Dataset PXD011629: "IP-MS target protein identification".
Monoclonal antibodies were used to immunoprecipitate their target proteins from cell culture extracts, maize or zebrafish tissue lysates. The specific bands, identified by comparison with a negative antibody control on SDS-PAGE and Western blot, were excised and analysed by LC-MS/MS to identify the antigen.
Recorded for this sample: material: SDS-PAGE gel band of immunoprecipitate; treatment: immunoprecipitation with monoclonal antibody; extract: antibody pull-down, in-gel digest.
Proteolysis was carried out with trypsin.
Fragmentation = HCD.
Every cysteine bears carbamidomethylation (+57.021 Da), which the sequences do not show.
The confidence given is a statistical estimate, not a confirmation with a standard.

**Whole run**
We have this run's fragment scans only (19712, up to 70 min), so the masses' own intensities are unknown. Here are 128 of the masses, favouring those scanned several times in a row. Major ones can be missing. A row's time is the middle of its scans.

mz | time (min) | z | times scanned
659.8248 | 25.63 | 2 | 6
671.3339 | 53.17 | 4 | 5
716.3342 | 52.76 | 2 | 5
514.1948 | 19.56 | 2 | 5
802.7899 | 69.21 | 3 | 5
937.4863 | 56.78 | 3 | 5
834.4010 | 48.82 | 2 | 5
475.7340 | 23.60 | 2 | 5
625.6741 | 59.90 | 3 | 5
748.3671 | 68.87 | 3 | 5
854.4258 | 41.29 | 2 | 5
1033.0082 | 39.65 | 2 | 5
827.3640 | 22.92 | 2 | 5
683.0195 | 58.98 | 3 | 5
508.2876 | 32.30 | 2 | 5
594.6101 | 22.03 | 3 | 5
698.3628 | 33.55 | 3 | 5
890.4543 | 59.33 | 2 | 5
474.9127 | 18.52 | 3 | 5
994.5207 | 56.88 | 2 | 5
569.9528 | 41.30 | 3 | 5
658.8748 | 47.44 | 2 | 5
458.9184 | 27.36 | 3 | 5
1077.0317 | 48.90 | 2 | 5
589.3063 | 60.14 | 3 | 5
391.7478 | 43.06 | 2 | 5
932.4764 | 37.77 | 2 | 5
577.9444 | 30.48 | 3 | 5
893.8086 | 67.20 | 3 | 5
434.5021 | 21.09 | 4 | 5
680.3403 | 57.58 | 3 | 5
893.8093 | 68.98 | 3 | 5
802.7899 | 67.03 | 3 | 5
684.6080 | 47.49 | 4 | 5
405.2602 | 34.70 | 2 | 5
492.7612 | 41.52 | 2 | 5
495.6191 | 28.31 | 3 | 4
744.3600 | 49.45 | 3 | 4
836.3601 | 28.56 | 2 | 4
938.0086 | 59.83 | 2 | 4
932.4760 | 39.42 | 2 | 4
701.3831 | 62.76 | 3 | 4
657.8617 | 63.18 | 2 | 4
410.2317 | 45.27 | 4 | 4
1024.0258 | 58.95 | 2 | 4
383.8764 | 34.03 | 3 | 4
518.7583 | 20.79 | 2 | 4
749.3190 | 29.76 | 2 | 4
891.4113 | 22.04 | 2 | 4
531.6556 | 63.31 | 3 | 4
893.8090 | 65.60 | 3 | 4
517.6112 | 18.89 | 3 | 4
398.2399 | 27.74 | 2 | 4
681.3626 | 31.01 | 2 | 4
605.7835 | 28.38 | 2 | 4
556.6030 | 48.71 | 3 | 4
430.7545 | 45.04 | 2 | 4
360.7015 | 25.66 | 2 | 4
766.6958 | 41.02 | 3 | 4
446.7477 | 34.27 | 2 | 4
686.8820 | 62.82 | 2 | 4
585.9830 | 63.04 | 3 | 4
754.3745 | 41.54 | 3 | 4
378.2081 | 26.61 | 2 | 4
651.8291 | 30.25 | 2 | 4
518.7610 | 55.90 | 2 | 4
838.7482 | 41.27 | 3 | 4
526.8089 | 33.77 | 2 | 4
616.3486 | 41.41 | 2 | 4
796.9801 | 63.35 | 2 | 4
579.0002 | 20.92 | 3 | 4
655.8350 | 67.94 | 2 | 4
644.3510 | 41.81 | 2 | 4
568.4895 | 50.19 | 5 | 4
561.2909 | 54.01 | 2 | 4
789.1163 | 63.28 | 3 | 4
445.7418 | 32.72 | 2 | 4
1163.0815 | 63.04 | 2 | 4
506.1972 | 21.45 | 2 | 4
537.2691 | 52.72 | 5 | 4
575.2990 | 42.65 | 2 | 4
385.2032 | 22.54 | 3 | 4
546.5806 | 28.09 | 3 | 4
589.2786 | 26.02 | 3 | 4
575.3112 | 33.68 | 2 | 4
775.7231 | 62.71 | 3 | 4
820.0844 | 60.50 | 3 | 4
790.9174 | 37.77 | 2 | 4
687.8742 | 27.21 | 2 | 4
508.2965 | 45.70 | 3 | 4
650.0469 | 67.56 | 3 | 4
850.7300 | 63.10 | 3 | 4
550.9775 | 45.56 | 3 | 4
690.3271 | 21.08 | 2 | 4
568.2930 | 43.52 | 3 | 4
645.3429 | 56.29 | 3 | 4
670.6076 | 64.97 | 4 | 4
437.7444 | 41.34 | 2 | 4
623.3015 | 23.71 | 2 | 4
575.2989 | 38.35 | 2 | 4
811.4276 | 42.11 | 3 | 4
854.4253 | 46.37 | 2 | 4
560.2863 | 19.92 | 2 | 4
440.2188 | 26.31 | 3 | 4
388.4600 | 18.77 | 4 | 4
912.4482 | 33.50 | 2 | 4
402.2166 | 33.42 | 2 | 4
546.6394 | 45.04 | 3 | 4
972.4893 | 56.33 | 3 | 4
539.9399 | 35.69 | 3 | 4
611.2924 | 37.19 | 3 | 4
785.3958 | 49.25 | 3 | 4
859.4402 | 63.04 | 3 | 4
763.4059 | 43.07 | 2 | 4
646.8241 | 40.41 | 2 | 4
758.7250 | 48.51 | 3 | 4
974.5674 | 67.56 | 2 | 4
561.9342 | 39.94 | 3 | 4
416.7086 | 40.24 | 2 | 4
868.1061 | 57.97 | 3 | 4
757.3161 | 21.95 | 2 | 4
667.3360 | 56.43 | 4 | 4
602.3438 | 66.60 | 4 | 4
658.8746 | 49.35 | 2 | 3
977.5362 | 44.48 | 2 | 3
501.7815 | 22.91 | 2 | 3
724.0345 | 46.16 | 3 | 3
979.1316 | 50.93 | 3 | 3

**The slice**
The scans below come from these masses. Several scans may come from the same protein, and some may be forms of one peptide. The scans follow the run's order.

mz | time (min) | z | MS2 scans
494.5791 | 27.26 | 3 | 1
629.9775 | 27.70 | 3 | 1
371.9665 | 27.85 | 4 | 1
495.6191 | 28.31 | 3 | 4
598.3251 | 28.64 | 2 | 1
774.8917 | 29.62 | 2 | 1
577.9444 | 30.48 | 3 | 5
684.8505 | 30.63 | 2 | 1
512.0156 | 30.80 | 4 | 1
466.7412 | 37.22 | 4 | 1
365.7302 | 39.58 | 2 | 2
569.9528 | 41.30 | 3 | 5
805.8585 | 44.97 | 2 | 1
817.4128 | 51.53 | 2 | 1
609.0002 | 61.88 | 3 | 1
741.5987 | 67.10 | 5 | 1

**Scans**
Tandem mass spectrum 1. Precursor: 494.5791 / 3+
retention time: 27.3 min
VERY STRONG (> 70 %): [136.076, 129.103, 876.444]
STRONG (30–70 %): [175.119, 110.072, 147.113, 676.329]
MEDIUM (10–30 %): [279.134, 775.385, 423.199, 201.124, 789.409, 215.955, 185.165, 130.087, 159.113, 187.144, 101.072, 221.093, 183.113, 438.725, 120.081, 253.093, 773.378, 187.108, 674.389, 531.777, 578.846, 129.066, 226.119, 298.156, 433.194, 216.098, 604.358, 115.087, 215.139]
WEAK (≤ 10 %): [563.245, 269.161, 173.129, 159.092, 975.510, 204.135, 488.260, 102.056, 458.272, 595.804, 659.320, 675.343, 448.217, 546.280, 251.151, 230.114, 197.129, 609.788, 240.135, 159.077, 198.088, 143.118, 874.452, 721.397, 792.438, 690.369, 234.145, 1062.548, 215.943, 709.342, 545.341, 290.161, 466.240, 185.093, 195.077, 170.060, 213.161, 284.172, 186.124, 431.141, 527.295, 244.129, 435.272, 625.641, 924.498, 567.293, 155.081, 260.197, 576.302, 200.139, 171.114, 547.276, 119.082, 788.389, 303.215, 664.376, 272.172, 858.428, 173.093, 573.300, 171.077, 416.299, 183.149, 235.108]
Proposed peptides:
1. GAYGASVSDEELKR, 0.99
From: MICOS complex subunit MIC19 (CHCHD3, Q9NX63, Homo sapiens)
What each peak is: 175.119 y1, 303.215 y2, 416.299 y3, 545.341 y4, 674.389 y5, 789.409 y6, 876.444 y7, 438.725 y7²⁺, 975.510 y8, 488.260 y8²⁺, 1062.548 y9, 531.777 y9²⁺, 567.293 y10²⁺, 595.804 y11²⁺, 129.066 b2, 200.139 y3-NH3²⁺, 858.428 y7-H2O, 101.072 a2, 198.088 int(GAS-H2O), 216.098 int(GAS), 102.056 imm(E), 136.076 imm(Y)

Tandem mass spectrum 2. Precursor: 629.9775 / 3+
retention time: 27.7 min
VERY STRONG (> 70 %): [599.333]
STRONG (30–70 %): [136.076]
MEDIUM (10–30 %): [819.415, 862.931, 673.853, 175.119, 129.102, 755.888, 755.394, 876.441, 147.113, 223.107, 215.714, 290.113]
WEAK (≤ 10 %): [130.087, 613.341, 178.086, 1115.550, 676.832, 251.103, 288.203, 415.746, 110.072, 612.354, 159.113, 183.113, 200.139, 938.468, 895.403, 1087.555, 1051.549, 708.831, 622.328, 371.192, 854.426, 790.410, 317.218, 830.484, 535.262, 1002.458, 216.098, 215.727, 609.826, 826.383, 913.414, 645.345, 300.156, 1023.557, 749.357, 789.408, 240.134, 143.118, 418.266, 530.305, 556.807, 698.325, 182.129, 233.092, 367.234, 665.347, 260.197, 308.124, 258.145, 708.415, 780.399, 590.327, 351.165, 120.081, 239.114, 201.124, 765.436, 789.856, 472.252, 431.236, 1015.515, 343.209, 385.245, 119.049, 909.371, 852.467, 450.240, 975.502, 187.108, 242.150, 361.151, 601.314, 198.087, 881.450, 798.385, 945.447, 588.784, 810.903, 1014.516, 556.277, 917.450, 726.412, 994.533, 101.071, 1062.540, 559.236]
Proposed peptides:
1. YSGAYGASVSDEELKRR, 0.99
From: MICOS complex subunit MIC19 (CHCHD3, Q9NX63, Homo sapiens)
What each peak is: 175.119 y1, 830.484 y6, 415.746 y6²⁺, 609.826 y10²⁺, 645.345 y11²⁺, 673.853 y12²⁺, 755.394 y13²⁺, 819.415 y15²⁺, 862.931 y16²⁺, 251.103 b2, 308.124 b3, 1015.515 y8-NH3, 601.314 y10-NH3²⁺, 665.347 y12-NH3²⁺, 810.903 y15-NH3²⁺, 854.426 y16-NH3²⁺, 233.092 b2-H2O, 290.113 b3-H2O, 361.151 b4-H2O, 223.107 a2, 198.087 int(SGA-H2O), 216.098 int(SGA), 240.134 int(ASV-H2O), 258.145 int(ASV), 136.076 imm(Y)

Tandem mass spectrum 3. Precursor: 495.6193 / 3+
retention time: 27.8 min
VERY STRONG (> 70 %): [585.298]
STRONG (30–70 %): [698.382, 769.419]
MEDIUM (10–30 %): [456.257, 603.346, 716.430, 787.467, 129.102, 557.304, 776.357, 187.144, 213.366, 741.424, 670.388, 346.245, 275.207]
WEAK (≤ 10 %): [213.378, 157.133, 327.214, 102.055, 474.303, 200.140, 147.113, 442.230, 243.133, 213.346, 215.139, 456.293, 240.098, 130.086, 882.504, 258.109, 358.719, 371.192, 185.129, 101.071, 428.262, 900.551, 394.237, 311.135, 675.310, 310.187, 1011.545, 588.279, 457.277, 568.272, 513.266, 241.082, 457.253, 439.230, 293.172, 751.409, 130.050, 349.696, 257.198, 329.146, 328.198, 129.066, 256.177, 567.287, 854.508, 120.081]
Proposed peptides:
1. RVAEELALEQAKK, 0.99
From: MICOS complex subunit MIC19 (CHCHD3, Q9NX63, Homo sapiens)
What each peak is: 147.113 y1, 275.207 y2, 346.245 y3, 474.303 y4, 603.346 y5, 716.430 y6, 358.719 y6²⁺, 787.467 y7, 394.237 y7²⁺, 900.551 y8, 256.177 b2, 327.214 b3, 456.257 b4, 585.298 b5, 698.382 b6, 349.696 b6²⁺, 769.419 b7, 882.504 b8, 1011.545 b9, 129.102 y1-H2O, 130.086 y1-NH3, 257.198 y2-H2O, 456.293 y4-H2O, 457.277 y4-NH3, 293.172 y5-H2O²⁺, 120.081 b2-NH3²⁺, 310.187 b3-NH3, 439.230 b4-NH3, 567.287 b5-H2O, 568.272 b5-NH3, 751.409 b7-H2O, 428.262 a4, 557.304 a5, 670.388 a6, 741.424 a7, 854.508 a8, 157.133 int(LA-CO), 185.129 int(LA), 200.140 int(AK), 215.139 int(EL-CO), 240.098 int(EQ-H2O), 243.133 int(EL), 258.109 int(EQ), 311.135 int(EQA-H2O), 328.198 int(QAK), 329.146 int(EQA), 371.192 int(LEQ), 442.230 int(ALEQ), 101.071 imm(Q), 102.055 imm(E)

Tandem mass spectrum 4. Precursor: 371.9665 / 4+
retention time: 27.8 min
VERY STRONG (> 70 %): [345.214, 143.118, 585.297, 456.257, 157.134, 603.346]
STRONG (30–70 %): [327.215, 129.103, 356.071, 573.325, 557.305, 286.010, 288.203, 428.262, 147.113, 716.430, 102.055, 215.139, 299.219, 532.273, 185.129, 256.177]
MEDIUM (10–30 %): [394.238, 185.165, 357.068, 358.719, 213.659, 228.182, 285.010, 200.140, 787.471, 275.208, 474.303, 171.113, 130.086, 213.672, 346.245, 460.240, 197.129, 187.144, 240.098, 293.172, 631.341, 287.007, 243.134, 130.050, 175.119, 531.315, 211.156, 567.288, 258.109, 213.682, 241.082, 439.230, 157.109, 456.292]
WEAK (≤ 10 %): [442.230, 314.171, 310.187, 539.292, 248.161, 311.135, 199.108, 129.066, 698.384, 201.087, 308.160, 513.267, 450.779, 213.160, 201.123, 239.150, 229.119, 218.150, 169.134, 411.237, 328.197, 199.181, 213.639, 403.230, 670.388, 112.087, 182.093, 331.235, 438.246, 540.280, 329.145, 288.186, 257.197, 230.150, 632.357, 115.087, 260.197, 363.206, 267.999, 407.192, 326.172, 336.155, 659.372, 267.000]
The same neutral mass as scan 3, in a different charge state and at about the same time. Recurring here: scan 3's y2, y3, y4, y5, y6, y6²⁺, y7 and y7²⁺.
Proposed peptides:
1. RVAEELALEQAKK, 0.99
From: MICOS complex subunit MIC19 (CHCHD3, Q9NX63, Homo sapiens)
What each peak is: 147.113 y1, 275.208 y2, 346.245 y3, 474.303 y4, 603.346 y5, 716.430 y6, 358.719 y6²⁺, 787.471 y7, 394.238 y7²⁺, 450.779 y8²⁺, 256.177 b2, 327.215 b3, 456.257 b4, 585.297 b5, 698.384 b6, 129.103 y1-H2O, 130.086 y1-NH3, 257.197 y2-H2O, 456.292 y4-H2O, 293.172 y5-H2O²⁺, 239.150 b2-NH3, 310.187 b3-NH3, 438.246 b4-H2O, 439.230 b4-NH3, 567.288 b5-H2O, 228.182 a2, 299.219 a3, 428.262 a4, 557.305 a5, 670.388 a6, 311.135 int(EQA-H2O), 314.171 int(ELA), 328.197 int(QAK), 329.145 int(EQA), 442.230 int(ALEQ), 102.055 imm(E), 112.087 imm(R-NH3)

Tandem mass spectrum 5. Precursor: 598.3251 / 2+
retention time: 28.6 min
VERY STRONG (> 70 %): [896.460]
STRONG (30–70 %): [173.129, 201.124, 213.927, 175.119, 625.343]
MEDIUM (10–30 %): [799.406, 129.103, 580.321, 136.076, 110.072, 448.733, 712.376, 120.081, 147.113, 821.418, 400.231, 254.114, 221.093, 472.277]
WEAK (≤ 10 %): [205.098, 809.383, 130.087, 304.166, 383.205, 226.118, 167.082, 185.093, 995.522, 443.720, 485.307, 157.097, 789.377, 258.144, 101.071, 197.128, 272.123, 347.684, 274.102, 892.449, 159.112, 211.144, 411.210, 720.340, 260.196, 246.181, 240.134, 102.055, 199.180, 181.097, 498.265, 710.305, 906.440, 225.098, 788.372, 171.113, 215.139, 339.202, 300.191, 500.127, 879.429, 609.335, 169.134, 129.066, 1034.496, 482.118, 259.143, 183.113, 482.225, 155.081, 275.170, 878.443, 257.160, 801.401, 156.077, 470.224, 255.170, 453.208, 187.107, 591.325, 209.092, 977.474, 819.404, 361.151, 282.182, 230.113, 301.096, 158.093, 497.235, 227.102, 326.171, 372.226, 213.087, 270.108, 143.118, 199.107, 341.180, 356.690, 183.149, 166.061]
Proposed peptides:
1. SIVPSSPQPQR, 0.99
From: Stromal interaction molecule 2 (STIM2, Q9P246, Homo sapiens)
What each peak is: 175.119 y1, 400.231 y3, 625.343 y5, 712.376 y6, 356.690 y6²⁺, 799.406 y7, 896.460 y8, 448.733 y8²⁺, 995.522 y9, 498.265 y9²⁺, 201.124 b2, 300.191 b3, 158.093 y1-NH3, 383.205 y3-NH3, 347.684 y6-H2O²⁺, 878.443 y8-H2O, 879.429 y8-NH3, 183.113 b2-H2O, 282.182 b3-H2O, 173.129 a2, 157.097 int(PS-CO), 167.082 int(PS-H2O), 169.134 int(VP-CO), 185.093 int(PS), 197.128 int(VP), 226.118 int(PQ), 254.114 int(PSS-H2O), 272.123 int(PSS), 497.235 int(PSSPQ), 101.071 imm(Q)

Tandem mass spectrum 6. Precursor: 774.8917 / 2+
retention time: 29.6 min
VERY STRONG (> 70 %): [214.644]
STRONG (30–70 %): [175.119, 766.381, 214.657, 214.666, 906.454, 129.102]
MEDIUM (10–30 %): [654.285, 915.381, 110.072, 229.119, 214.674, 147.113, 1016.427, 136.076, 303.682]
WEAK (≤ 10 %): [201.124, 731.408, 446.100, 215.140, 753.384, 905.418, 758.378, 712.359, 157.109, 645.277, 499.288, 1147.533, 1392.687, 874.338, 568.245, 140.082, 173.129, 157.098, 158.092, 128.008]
Proposed peptides:
1. RQYAEQELEQVR, 0.85
From: Stromal interaction molecule 2 (STIM2, Q9P246, Homo sapiens)
What each peak is: 175.119 y1, 1392.687 y11, 905.418 b7, 1147.533 b9, 157.109 y1-H2O, 158.092 y1-NH3, 766.381 precursor-NH3²⁺, 136.076 imm(Y)

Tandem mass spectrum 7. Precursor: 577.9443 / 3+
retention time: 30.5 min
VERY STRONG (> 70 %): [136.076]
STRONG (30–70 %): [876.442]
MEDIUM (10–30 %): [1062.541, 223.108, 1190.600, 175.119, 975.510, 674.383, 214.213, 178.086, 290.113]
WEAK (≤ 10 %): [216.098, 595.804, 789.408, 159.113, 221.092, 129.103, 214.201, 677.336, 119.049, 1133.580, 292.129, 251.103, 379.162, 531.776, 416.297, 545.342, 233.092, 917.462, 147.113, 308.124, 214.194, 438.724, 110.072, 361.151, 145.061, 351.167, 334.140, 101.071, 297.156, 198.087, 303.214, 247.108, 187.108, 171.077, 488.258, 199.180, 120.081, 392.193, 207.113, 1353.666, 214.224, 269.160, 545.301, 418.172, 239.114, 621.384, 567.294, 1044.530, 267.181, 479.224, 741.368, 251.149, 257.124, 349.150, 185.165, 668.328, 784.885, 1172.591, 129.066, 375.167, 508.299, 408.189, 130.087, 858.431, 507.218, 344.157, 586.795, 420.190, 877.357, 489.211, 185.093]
Compared with scan 2, the neutral mass is about 156.10 Da lighter. The peaks in common include scan 2's b2, b3 and y1. Moved by the same mass, divided by the ion's charge: that scan's y6 to 674.383 (y5 here), y10²⁺ to 531.776 (y9²⁺ here), y11²⁺ to 567.294 (y10²⁺ here), y12²⁺ to 595.804 (y11²⁺ here), y13²⁺ to 677.336 (y12²⁺ here).
Proposed peptides:
1. YSGAYGASVSDEELKR, 0.99
From: MICOS complex subunit MIC19 (CHCHD3, Q9NX63, Homo sapiens)
What each peak is: 175.119 y1, 303.214 y2, 416.297 y3, 545.342 y4, 674.383 y5, 789.408 y6, 876.442 y7, 438.724 y7²⁺, 975.510 y8, 488.258 y8²⁺, 1062.541 y9, 531.776 y9²⁺, 1133.580 y10, 567.294 y10²⁺, 1190.600 y11, 595.804 y11²⁺, 1353.666 y12, 677.336 y12²⁺, 741.368 y14²⁺, 784.885 y15²⁺, 251.103 b2, 308.124 b3, 379.162 b4, 858.431 y7-H2O, 1044.530 y9-H2O, 1172.591 y11-H2O, 586.795 y11-H2O²⁺, 668.328 y12-H2O²⁺, 233.092 b2-H2O, 290.113 b3-H2O, 361.151 b4-H2O, 223.108 a2, 351.167 a4, 101.071 int(GA-CO), 129.066 int(GA), 145.061 int(SG), 159.113 int(SV-CO), 187.108 int(SV), 198.087 int(SGA-H2O), 216.098 int(SGA), 221.092 int(YG), 292.129 int(GAY), 349.150 int(GAYG), 136.076 imm(Y)

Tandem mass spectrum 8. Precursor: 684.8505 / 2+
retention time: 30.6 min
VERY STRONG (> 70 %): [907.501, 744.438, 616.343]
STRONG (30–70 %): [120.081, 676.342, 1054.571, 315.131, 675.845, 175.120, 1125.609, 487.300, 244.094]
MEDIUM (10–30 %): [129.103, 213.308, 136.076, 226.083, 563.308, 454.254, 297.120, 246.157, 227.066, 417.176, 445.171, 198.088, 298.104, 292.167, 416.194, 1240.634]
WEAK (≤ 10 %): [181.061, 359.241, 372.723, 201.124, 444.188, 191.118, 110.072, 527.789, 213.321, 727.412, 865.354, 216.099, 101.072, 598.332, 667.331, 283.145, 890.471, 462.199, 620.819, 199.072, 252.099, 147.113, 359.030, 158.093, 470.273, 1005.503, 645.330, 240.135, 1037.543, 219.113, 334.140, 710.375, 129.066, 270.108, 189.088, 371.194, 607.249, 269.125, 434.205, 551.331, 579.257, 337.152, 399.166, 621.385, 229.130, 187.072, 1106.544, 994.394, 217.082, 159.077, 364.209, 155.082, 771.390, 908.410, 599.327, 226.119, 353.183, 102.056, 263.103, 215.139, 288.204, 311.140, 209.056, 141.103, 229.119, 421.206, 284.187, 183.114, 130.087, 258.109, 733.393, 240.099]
Proposed peptides:
1. QDAFYKEQLAR, 0.99
From: MICOS complex subunit MIC19 (CHCHD3, Q9NX63, Homo sapiens)
What each peak is: 175.120 y1, 246.157 y2, 359.241 y3, 487.300 y4, 616.343 y5, 744.438 y6, 372.723 y6²⁺, 907.501 y7, 454.254 y7²⁺, 1054.571 y8, 527.789 y8²⁺, 1125.609 y9, 563.308 y9²⁺, 1240.634 y10, 620.819 y10²⁺, 244.094 b2, 315.131 b3, 462.199 b4, 158.093 y1-NH3, 229.130 y2-NH3, 470.273 y4-NH3, 598.332 y5-H2O, 727.412 y6-NH3, 364.209 y6-NH3²⁺, 890.471 y7-NH3, 1037.543 y8-NH3, 226.083 b2-H2O, 227.066 b2-NH3, 297.120 b3-H2O, 298.104 b3-NH3, 444.188 b4-H2O, 445.171 b4-NH3, 607.249 b5-H2O, 101.072 a1, 216.099 a2, 434.205 a4, 675.845 precursor-H2O²⁺, 676.342 precursor-NH3²⁺, 159.077 int(DA-CO), 187.072 int(DA), 191.118 int(AF-CO), 219.113 int(AF), 240.099 int(EQ-H2O), 258.109 int(EQ), 283.145 int(FY-CO), 292.167 int(YK), 311.140 int(FY), 334.140 int(DAF), 353.183 int(EQL-H2O), 371.194 int(EQL), 421.206 int(YKE), 102.056 imm(E), 120.081 imm(F), 136.076 imm(Y)

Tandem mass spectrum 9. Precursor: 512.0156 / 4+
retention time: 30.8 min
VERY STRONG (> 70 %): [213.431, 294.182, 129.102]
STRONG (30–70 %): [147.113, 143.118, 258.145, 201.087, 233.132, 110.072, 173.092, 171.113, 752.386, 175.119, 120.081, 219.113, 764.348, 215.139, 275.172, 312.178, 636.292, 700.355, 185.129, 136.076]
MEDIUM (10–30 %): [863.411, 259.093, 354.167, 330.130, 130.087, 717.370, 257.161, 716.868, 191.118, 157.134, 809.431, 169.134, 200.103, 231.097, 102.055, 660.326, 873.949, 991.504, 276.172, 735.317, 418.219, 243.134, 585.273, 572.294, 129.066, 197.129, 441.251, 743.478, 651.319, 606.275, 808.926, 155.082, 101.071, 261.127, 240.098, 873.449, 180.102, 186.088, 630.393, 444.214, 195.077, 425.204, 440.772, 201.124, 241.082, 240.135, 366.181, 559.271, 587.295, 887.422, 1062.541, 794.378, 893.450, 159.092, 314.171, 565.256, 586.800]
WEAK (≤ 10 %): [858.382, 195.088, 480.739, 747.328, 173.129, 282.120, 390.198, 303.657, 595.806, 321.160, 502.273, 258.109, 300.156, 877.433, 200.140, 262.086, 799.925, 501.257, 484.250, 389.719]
Proposed peptides:
1. VAEELALEQAKKESEDQK, 0.99
From: MICOS complex subunit MIC19 (CHCHD3, Q9NX63, Homo sapiens)
What each peak is: 147.113 y1, 275.172 y2, 390.198 y3, 606.275 y5, 735.317 y6, 863.411 y7, 991.504 y8, 1062.541 y9, 595.806 y10²⁺, 660.326 y11²⁺, 716.868 y12²⁺, 752.386 y13²⁺, 808.926 y14²⁺, 873.449 y15²⁺, 171.113 b2, 300.156 b3, 129.102 y1-H2O, 130.087 y1-NH3, 257.161 y2-H2O, 258.145 y2-NH3, 586.800 y10-H2O²⁺, 587.295 y10-NH3²⁺, 651.319 y11-H2O²⁺, 799.925 y14-H2O²⁺, 877.433 b16-NH3²⁺, 143.118 a2, 314.171 int(ELA), 330.130 int(AEE), 101.071 imm(Q), 102.055 imm(E), 717.370 y12²⁺+i, 809.431 y14²⁺+i, 873.949 y15²⁺+i

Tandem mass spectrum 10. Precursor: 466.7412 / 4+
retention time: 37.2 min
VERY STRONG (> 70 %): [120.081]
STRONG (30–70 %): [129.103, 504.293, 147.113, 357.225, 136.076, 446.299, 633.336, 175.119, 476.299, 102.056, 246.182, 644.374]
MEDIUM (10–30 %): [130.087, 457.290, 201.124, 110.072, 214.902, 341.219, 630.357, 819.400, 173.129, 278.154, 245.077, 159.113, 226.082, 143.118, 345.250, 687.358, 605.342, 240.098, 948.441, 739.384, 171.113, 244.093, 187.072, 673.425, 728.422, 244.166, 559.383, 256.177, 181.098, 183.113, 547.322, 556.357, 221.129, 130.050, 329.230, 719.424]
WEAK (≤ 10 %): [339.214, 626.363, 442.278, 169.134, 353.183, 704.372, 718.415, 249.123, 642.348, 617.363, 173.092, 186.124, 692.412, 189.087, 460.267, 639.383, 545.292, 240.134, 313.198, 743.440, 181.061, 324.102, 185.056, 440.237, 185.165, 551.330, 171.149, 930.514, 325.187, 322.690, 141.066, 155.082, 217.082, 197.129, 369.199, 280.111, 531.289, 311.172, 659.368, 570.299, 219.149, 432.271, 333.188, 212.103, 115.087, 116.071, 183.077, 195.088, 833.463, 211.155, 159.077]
Proposed peptides:
1. RVTFEADENENITVVK, 0.99
From: MICOS complex subunit MIC19 (CHCHD3, Q9NX63, Homo sapiens)
What each peak is: 147.113 y1, 246.182 y2, 345.250 y3, 173.129 y3²⁺, 446.299 y4, 559.383 y5, 673.425 y6, 256.177 b2, 357.225 b3, 504.293 b4, 633.336 b5, 704.372 b6, 819.400 b7, 948.441 b8, 129.103 y1-H2O, 130.087 y1-NH3, 339.214 b3-H2O, 329.230 a3, 476.299 a4, 605.342 a5, 102.056 imm(E), 120.081 imm(F)

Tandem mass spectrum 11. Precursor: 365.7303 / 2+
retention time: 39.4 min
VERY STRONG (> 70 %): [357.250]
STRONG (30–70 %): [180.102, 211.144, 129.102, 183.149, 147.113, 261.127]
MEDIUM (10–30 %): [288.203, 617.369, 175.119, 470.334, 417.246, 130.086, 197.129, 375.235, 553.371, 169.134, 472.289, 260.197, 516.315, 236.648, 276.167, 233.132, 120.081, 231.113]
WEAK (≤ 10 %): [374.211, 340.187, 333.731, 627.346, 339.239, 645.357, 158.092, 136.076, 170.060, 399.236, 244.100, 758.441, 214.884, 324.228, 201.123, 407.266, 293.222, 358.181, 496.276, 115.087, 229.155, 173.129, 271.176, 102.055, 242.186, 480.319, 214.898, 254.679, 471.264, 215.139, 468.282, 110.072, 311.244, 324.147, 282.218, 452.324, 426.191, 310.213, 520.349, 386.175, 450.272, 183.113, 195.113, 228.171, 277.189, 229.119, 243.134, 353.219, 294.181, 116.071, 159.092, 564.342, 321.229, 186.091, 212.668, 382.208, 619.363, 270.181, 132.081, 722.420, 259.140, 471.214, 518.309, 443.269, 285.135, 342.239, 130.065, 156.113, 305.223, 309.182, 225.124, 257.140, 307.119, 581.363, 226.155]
Proposed peptides: no confident match

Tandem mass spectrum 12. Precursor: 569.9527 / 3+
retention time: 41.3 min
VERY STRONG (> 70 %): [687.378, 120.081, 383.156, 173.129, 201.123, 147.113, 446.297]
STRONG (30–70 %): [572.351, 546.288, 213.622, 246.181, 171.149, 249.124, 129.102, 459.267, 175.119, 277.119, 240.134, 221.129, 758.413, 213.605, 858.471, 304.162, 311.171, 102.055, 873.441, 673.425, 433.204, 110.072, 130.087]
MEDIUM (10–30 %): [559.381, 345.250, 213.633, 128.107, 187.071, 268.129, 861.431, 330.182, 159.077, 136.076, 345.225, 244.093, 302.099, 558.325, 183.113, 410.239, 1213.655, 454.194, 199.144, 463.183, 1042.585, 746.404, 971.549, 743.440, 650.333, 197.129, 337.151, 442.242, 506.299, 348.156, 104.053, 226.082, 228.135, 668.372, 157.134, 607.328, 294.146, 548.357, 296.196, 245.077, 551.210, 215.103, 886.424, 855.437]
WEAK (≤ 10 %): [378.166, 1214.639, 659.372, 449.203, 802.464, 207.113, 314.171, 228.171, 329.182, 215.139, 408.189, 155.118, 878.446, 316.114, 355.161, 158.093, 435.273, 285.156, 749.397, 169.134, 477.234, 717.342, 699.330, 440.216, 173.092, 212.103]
Relative to scan 10, the neutral mass is about 156.10 Da lighter. Shared peaks include that scan's y1, y2, y3, y3²⁺, y4, y5 and y6. Shifted by that mass: scan 10's b3 to 201.123 (b2 here), b5 to 477.234 (b4 here).
Proposed peptides:
1. VTFEADENENITVVK, 0.99
From: MICOS complex subunit MIC19 (CHCHD3, Q9NX63, Homo sapiens)
What each peak is: 147.113 y1, 246.181 y2, 345.250 y3, 173.129 y3²⁺, 446.297 y4, 559.381 y5, 673.425 y6, 802.464 y7, 201.123 b2, 477.234 b4, 129.102 y1-H2O, 130.087 y1-NH3, 228.171 y2-H2O, 215.139 y4-NH3²⁺, 183.113 b2-H2O, 330.182 b3-H2O, 311.171 int(NIT-H2O), 316.114 int(EAD), 329.182 int(NIT), 348.156 int(FEA), 378.166 int(TFE), 449.203 int(TFEA), 463.183 int(FEAD), 102.055 imm(E), 120.081 imm(F)

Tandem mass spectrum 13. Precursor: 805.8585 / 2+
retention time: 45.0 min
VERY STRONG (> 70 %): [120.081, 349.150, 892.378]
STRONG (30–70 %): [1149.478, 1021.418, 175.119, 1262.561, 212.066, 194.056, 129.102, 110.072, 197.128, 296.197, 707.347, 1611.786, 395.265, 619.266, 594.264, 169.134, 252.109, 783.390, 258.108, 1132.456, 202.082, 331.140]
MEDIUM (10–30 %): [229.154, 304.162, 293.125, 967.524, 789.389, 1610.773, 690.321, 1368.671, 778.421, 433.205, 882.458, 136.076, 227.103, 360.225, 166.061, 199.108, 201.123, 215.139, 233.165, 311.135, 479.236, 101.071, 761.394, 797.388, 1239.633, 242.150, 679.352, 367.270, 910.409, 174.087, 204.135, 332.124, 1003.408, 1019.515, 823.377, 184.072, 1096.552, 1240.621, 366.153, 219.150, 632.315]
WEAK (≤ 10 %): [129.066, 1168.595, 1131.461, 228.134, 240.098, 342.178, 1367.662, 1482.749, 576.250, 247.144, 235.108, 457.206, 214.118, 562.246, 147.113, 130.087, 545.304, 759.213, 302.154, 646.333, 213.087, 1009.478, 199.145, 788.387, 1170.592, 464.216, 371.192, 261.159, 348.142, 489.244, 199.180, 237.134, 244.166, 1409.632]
Proposed peptides:
1. NSFLQESWGEEER, 0.99
From: Galectin-8 (LGALS8, O00214, Homo sapiens)
What each peak is: 175.119 y1, 304.162 y2, 433.205 y3, 562.246 y4, 619.266 y5, 892.378 y7, 1021.418 y8, 1149.478 y9, 1262.561 y10, 1409.632 y11, 202.082 b2, 349.150 b3, 1003.408 y8-H2O, 1131.461 y9-H2O, 1132.456 y9-NH3, 184.072 b2-H2O, 331.140 b3-H2O, 332.124 b3-NH3, 174.087 a2, 371.192 int(LQE), 101.071 imm(Q), 120.081 imm(F)

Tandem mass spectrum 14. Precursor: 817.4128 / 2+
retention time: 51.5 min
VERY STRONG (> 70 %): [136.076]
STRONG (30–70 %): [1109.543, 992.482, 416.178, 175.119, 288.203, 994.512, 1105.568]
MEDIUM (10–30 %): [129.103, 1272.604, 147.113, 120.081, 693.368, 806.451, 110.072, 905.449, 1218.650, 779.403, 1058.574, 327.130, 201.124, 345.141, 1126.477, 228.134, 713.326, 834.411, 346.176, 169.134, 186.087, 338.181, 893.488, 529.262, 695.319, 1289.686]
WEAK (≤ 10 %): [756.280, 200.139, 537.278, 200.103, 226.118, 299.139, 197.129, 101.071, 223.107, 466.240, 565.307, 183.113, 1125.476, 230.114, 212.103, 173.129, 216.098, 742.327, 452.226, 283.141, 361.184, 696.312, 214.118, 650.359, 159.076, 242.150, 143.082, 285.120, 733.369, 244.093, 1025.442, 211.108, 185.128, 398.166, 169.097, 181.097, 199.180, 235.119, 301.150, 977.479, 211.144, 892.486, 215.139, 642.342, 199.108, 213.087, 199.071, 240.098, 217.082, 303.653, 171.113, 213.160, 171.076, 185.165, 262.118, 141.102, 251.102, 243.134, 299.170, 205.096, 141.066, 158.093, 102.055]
Proposed peptides:
1. DTQALLSATQAMDLR, 0.99
From: Solute carrier family 26 member 6 (SLC26A6, Q9BXS9, Homo sapiens)
What each peak is: 175.119 y1, 288.203 y2, 733.369 y6, 834.411 y7, 905.449 y8, 992.482 y9, 1105.568 y10, 1218.650 y11, 1289.686 y12, 217.082 b2, 345.141 b3, 416.178 b4, 529.262 b5, 642.342 b6, 158.093 y1-NH3, 199.071 b2-H2O, 327.130 b3-H2O, 398.166 b4-H2O, 283.141 int(TQA-H2O), 301.150 int(TQA), 101.071 imm(Q)
Probably mixed in: LSYYDGMIQLNYR, 2+, precursor 818.40. Ions: 201.124 b2, 338.181 y2, 452.226 y3, 565.307 y4, 693.368 y5, 806.451 y6, 994.512 y8, 1109.543 y9, 1272.604 y10

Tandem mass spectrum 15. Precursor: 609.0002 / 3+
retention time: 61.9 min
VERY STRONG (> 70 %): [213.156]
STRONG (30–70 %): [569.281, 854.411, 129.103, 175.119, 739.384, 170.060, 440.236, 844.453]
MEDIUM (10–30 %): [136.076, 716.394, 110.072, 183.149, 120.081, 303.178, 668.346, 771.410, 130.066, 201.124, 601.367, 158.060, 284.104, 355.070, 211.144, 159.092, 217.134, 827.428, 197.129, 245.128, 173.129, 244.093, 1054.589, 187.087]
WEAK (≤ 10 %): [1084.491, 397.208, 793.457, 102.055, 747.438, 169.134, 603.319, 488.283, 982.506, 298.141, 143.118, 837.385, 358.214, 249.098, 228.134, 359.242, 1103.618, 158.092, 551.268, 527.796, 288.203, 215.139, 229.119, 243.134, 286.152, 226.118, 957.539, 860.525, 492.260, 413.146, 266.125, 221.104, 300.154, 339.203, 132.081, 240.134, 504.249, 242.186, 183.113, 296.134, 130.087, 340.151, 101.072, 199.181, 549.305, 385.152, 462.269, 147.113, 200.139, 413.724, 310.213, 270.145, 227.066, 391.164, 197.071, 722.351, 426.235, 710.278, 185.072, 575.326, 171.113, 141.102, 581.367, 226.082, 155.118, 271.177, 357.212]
Proposed peptides:
1. LSGVM[Oxidation]VPAPIQDLEALR, 0.99
From: Ataxin-10 (ATXN10, Q9UBB4, Homo sapiens)
What each peak is: 175.119 y1, 288.203 y2, 359.242 y3, 488.283 y4, 601.367 y5, 716.394 y6, 844.453 y7, 957.539 y8, 1054.589 y9, 527.796 y9²⁺, 201.124 b2, 357.212 b4, 504.249 b5, 603.319 b6, 771.410 b8, 158.092 y1-NH3, 271.177 y2-NH3, 827.428 y7-NH3, 413.724 y7-H2O²⁺, 183.113 b2-H2O, 240.134 b3-H2O, 339.203 b4-H2O, 173.129 a2, 575.326 a6, 391.164 int(SGVM[Oxidation]), 101.072 imm(Q), 102.055 imm(E)

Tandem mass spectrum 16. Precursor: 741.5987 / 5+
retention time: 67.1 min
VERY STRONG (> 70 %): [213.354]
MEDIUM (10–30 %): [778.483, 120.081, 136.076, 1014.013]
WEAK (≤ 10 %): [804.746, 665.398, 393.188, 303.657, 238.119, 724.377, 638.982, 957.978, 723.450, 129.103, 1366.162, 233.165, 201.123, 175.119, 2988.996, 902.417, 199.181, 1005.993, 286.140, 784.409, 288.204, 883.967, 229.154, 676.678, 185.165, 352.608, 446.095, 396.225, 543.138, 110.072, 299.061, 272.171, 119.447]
Proposed peptides:
1. LPAGAVVGIPASFLGDLVINTNHPVVIHGHTVDW[Dioxidation]R, 0.40
From: Transmembrane protein 177 (TMEM177, Q53S58, Homo sapiens), if the peptide is right
What each peak is: 175.119 y1, 393.188 y2, 902.417 y7, 724.377 y12²⁺, 1014.013 y17²⁺, 665.398 b8, 778.483 b9, 286.140 int(LGD), 396.225 int(PAGAV), 110.072 imm(H), 120.081 imm(F)

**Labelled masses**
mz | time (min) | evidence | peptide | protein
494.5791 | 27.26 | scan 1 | GAYGASVSDEELKR | CHCHD3
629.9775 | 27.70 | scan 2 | YSGAYGASVSDEELKRR | CHCHD3
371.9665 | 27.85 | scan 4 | RVAEELALEQAKK | CHCHD3
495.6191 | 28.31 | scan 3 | RVAEELALEQAKK | CHCHD3
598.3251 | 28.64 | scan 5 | SIVPSSPQPQR | STIM2
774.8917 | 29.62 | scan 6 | RQYAEQELEQVR | STIM2
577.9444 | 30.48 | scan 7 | YSGAYGASVSDEELKR | CHCHD3
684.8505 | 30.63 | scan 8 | QDAFYKEQLAR | CHCHD3
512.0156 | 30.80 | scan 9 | VAEELALEQAKKESEDQK | CHCHD3
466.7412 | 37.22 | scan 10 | RVTFEADENENITVVK | CHCHD3
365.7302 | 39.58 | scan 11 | unassigned | -
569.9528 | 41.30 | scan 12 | VTFEADENENITVVK | CHCHD3
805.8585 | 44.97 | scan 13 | NSFLQESWGEEER | LGALS8
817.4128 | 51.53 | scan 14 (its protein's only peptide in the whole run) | DTQALLSATQAMDLR | SLC26A6 (rests on one peptide)
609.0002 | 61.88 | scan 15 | LSGVM[Oxidation]VPAPIQDLEALR | ATXN10
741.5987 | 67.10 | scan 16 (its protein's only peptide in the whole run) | LPAGAVVGIPASFLGDLVINTNHPVVIHGHTVDW[Dioxidation]R (only a guess) | TMEM177, if the peptide is right (rests on one peptide)

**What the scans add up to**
- Scans 1, 2, 3, 4, 7, 8, 9, 10 and 12: 8 peptides of MICOS complex subunit MIC19 (CHCHD3, Q9NX63, Homo sapiens). These scans cover residues 9-24, 49-83 and 137-147 of its 227 residues.
- Scans 5 and 6: 2 peptides of Stromal interaction molecule 2 (STIM2, Q9P246, Homo sapiens). These scans cover residues 318-329 and 518-528 of its 746 residues.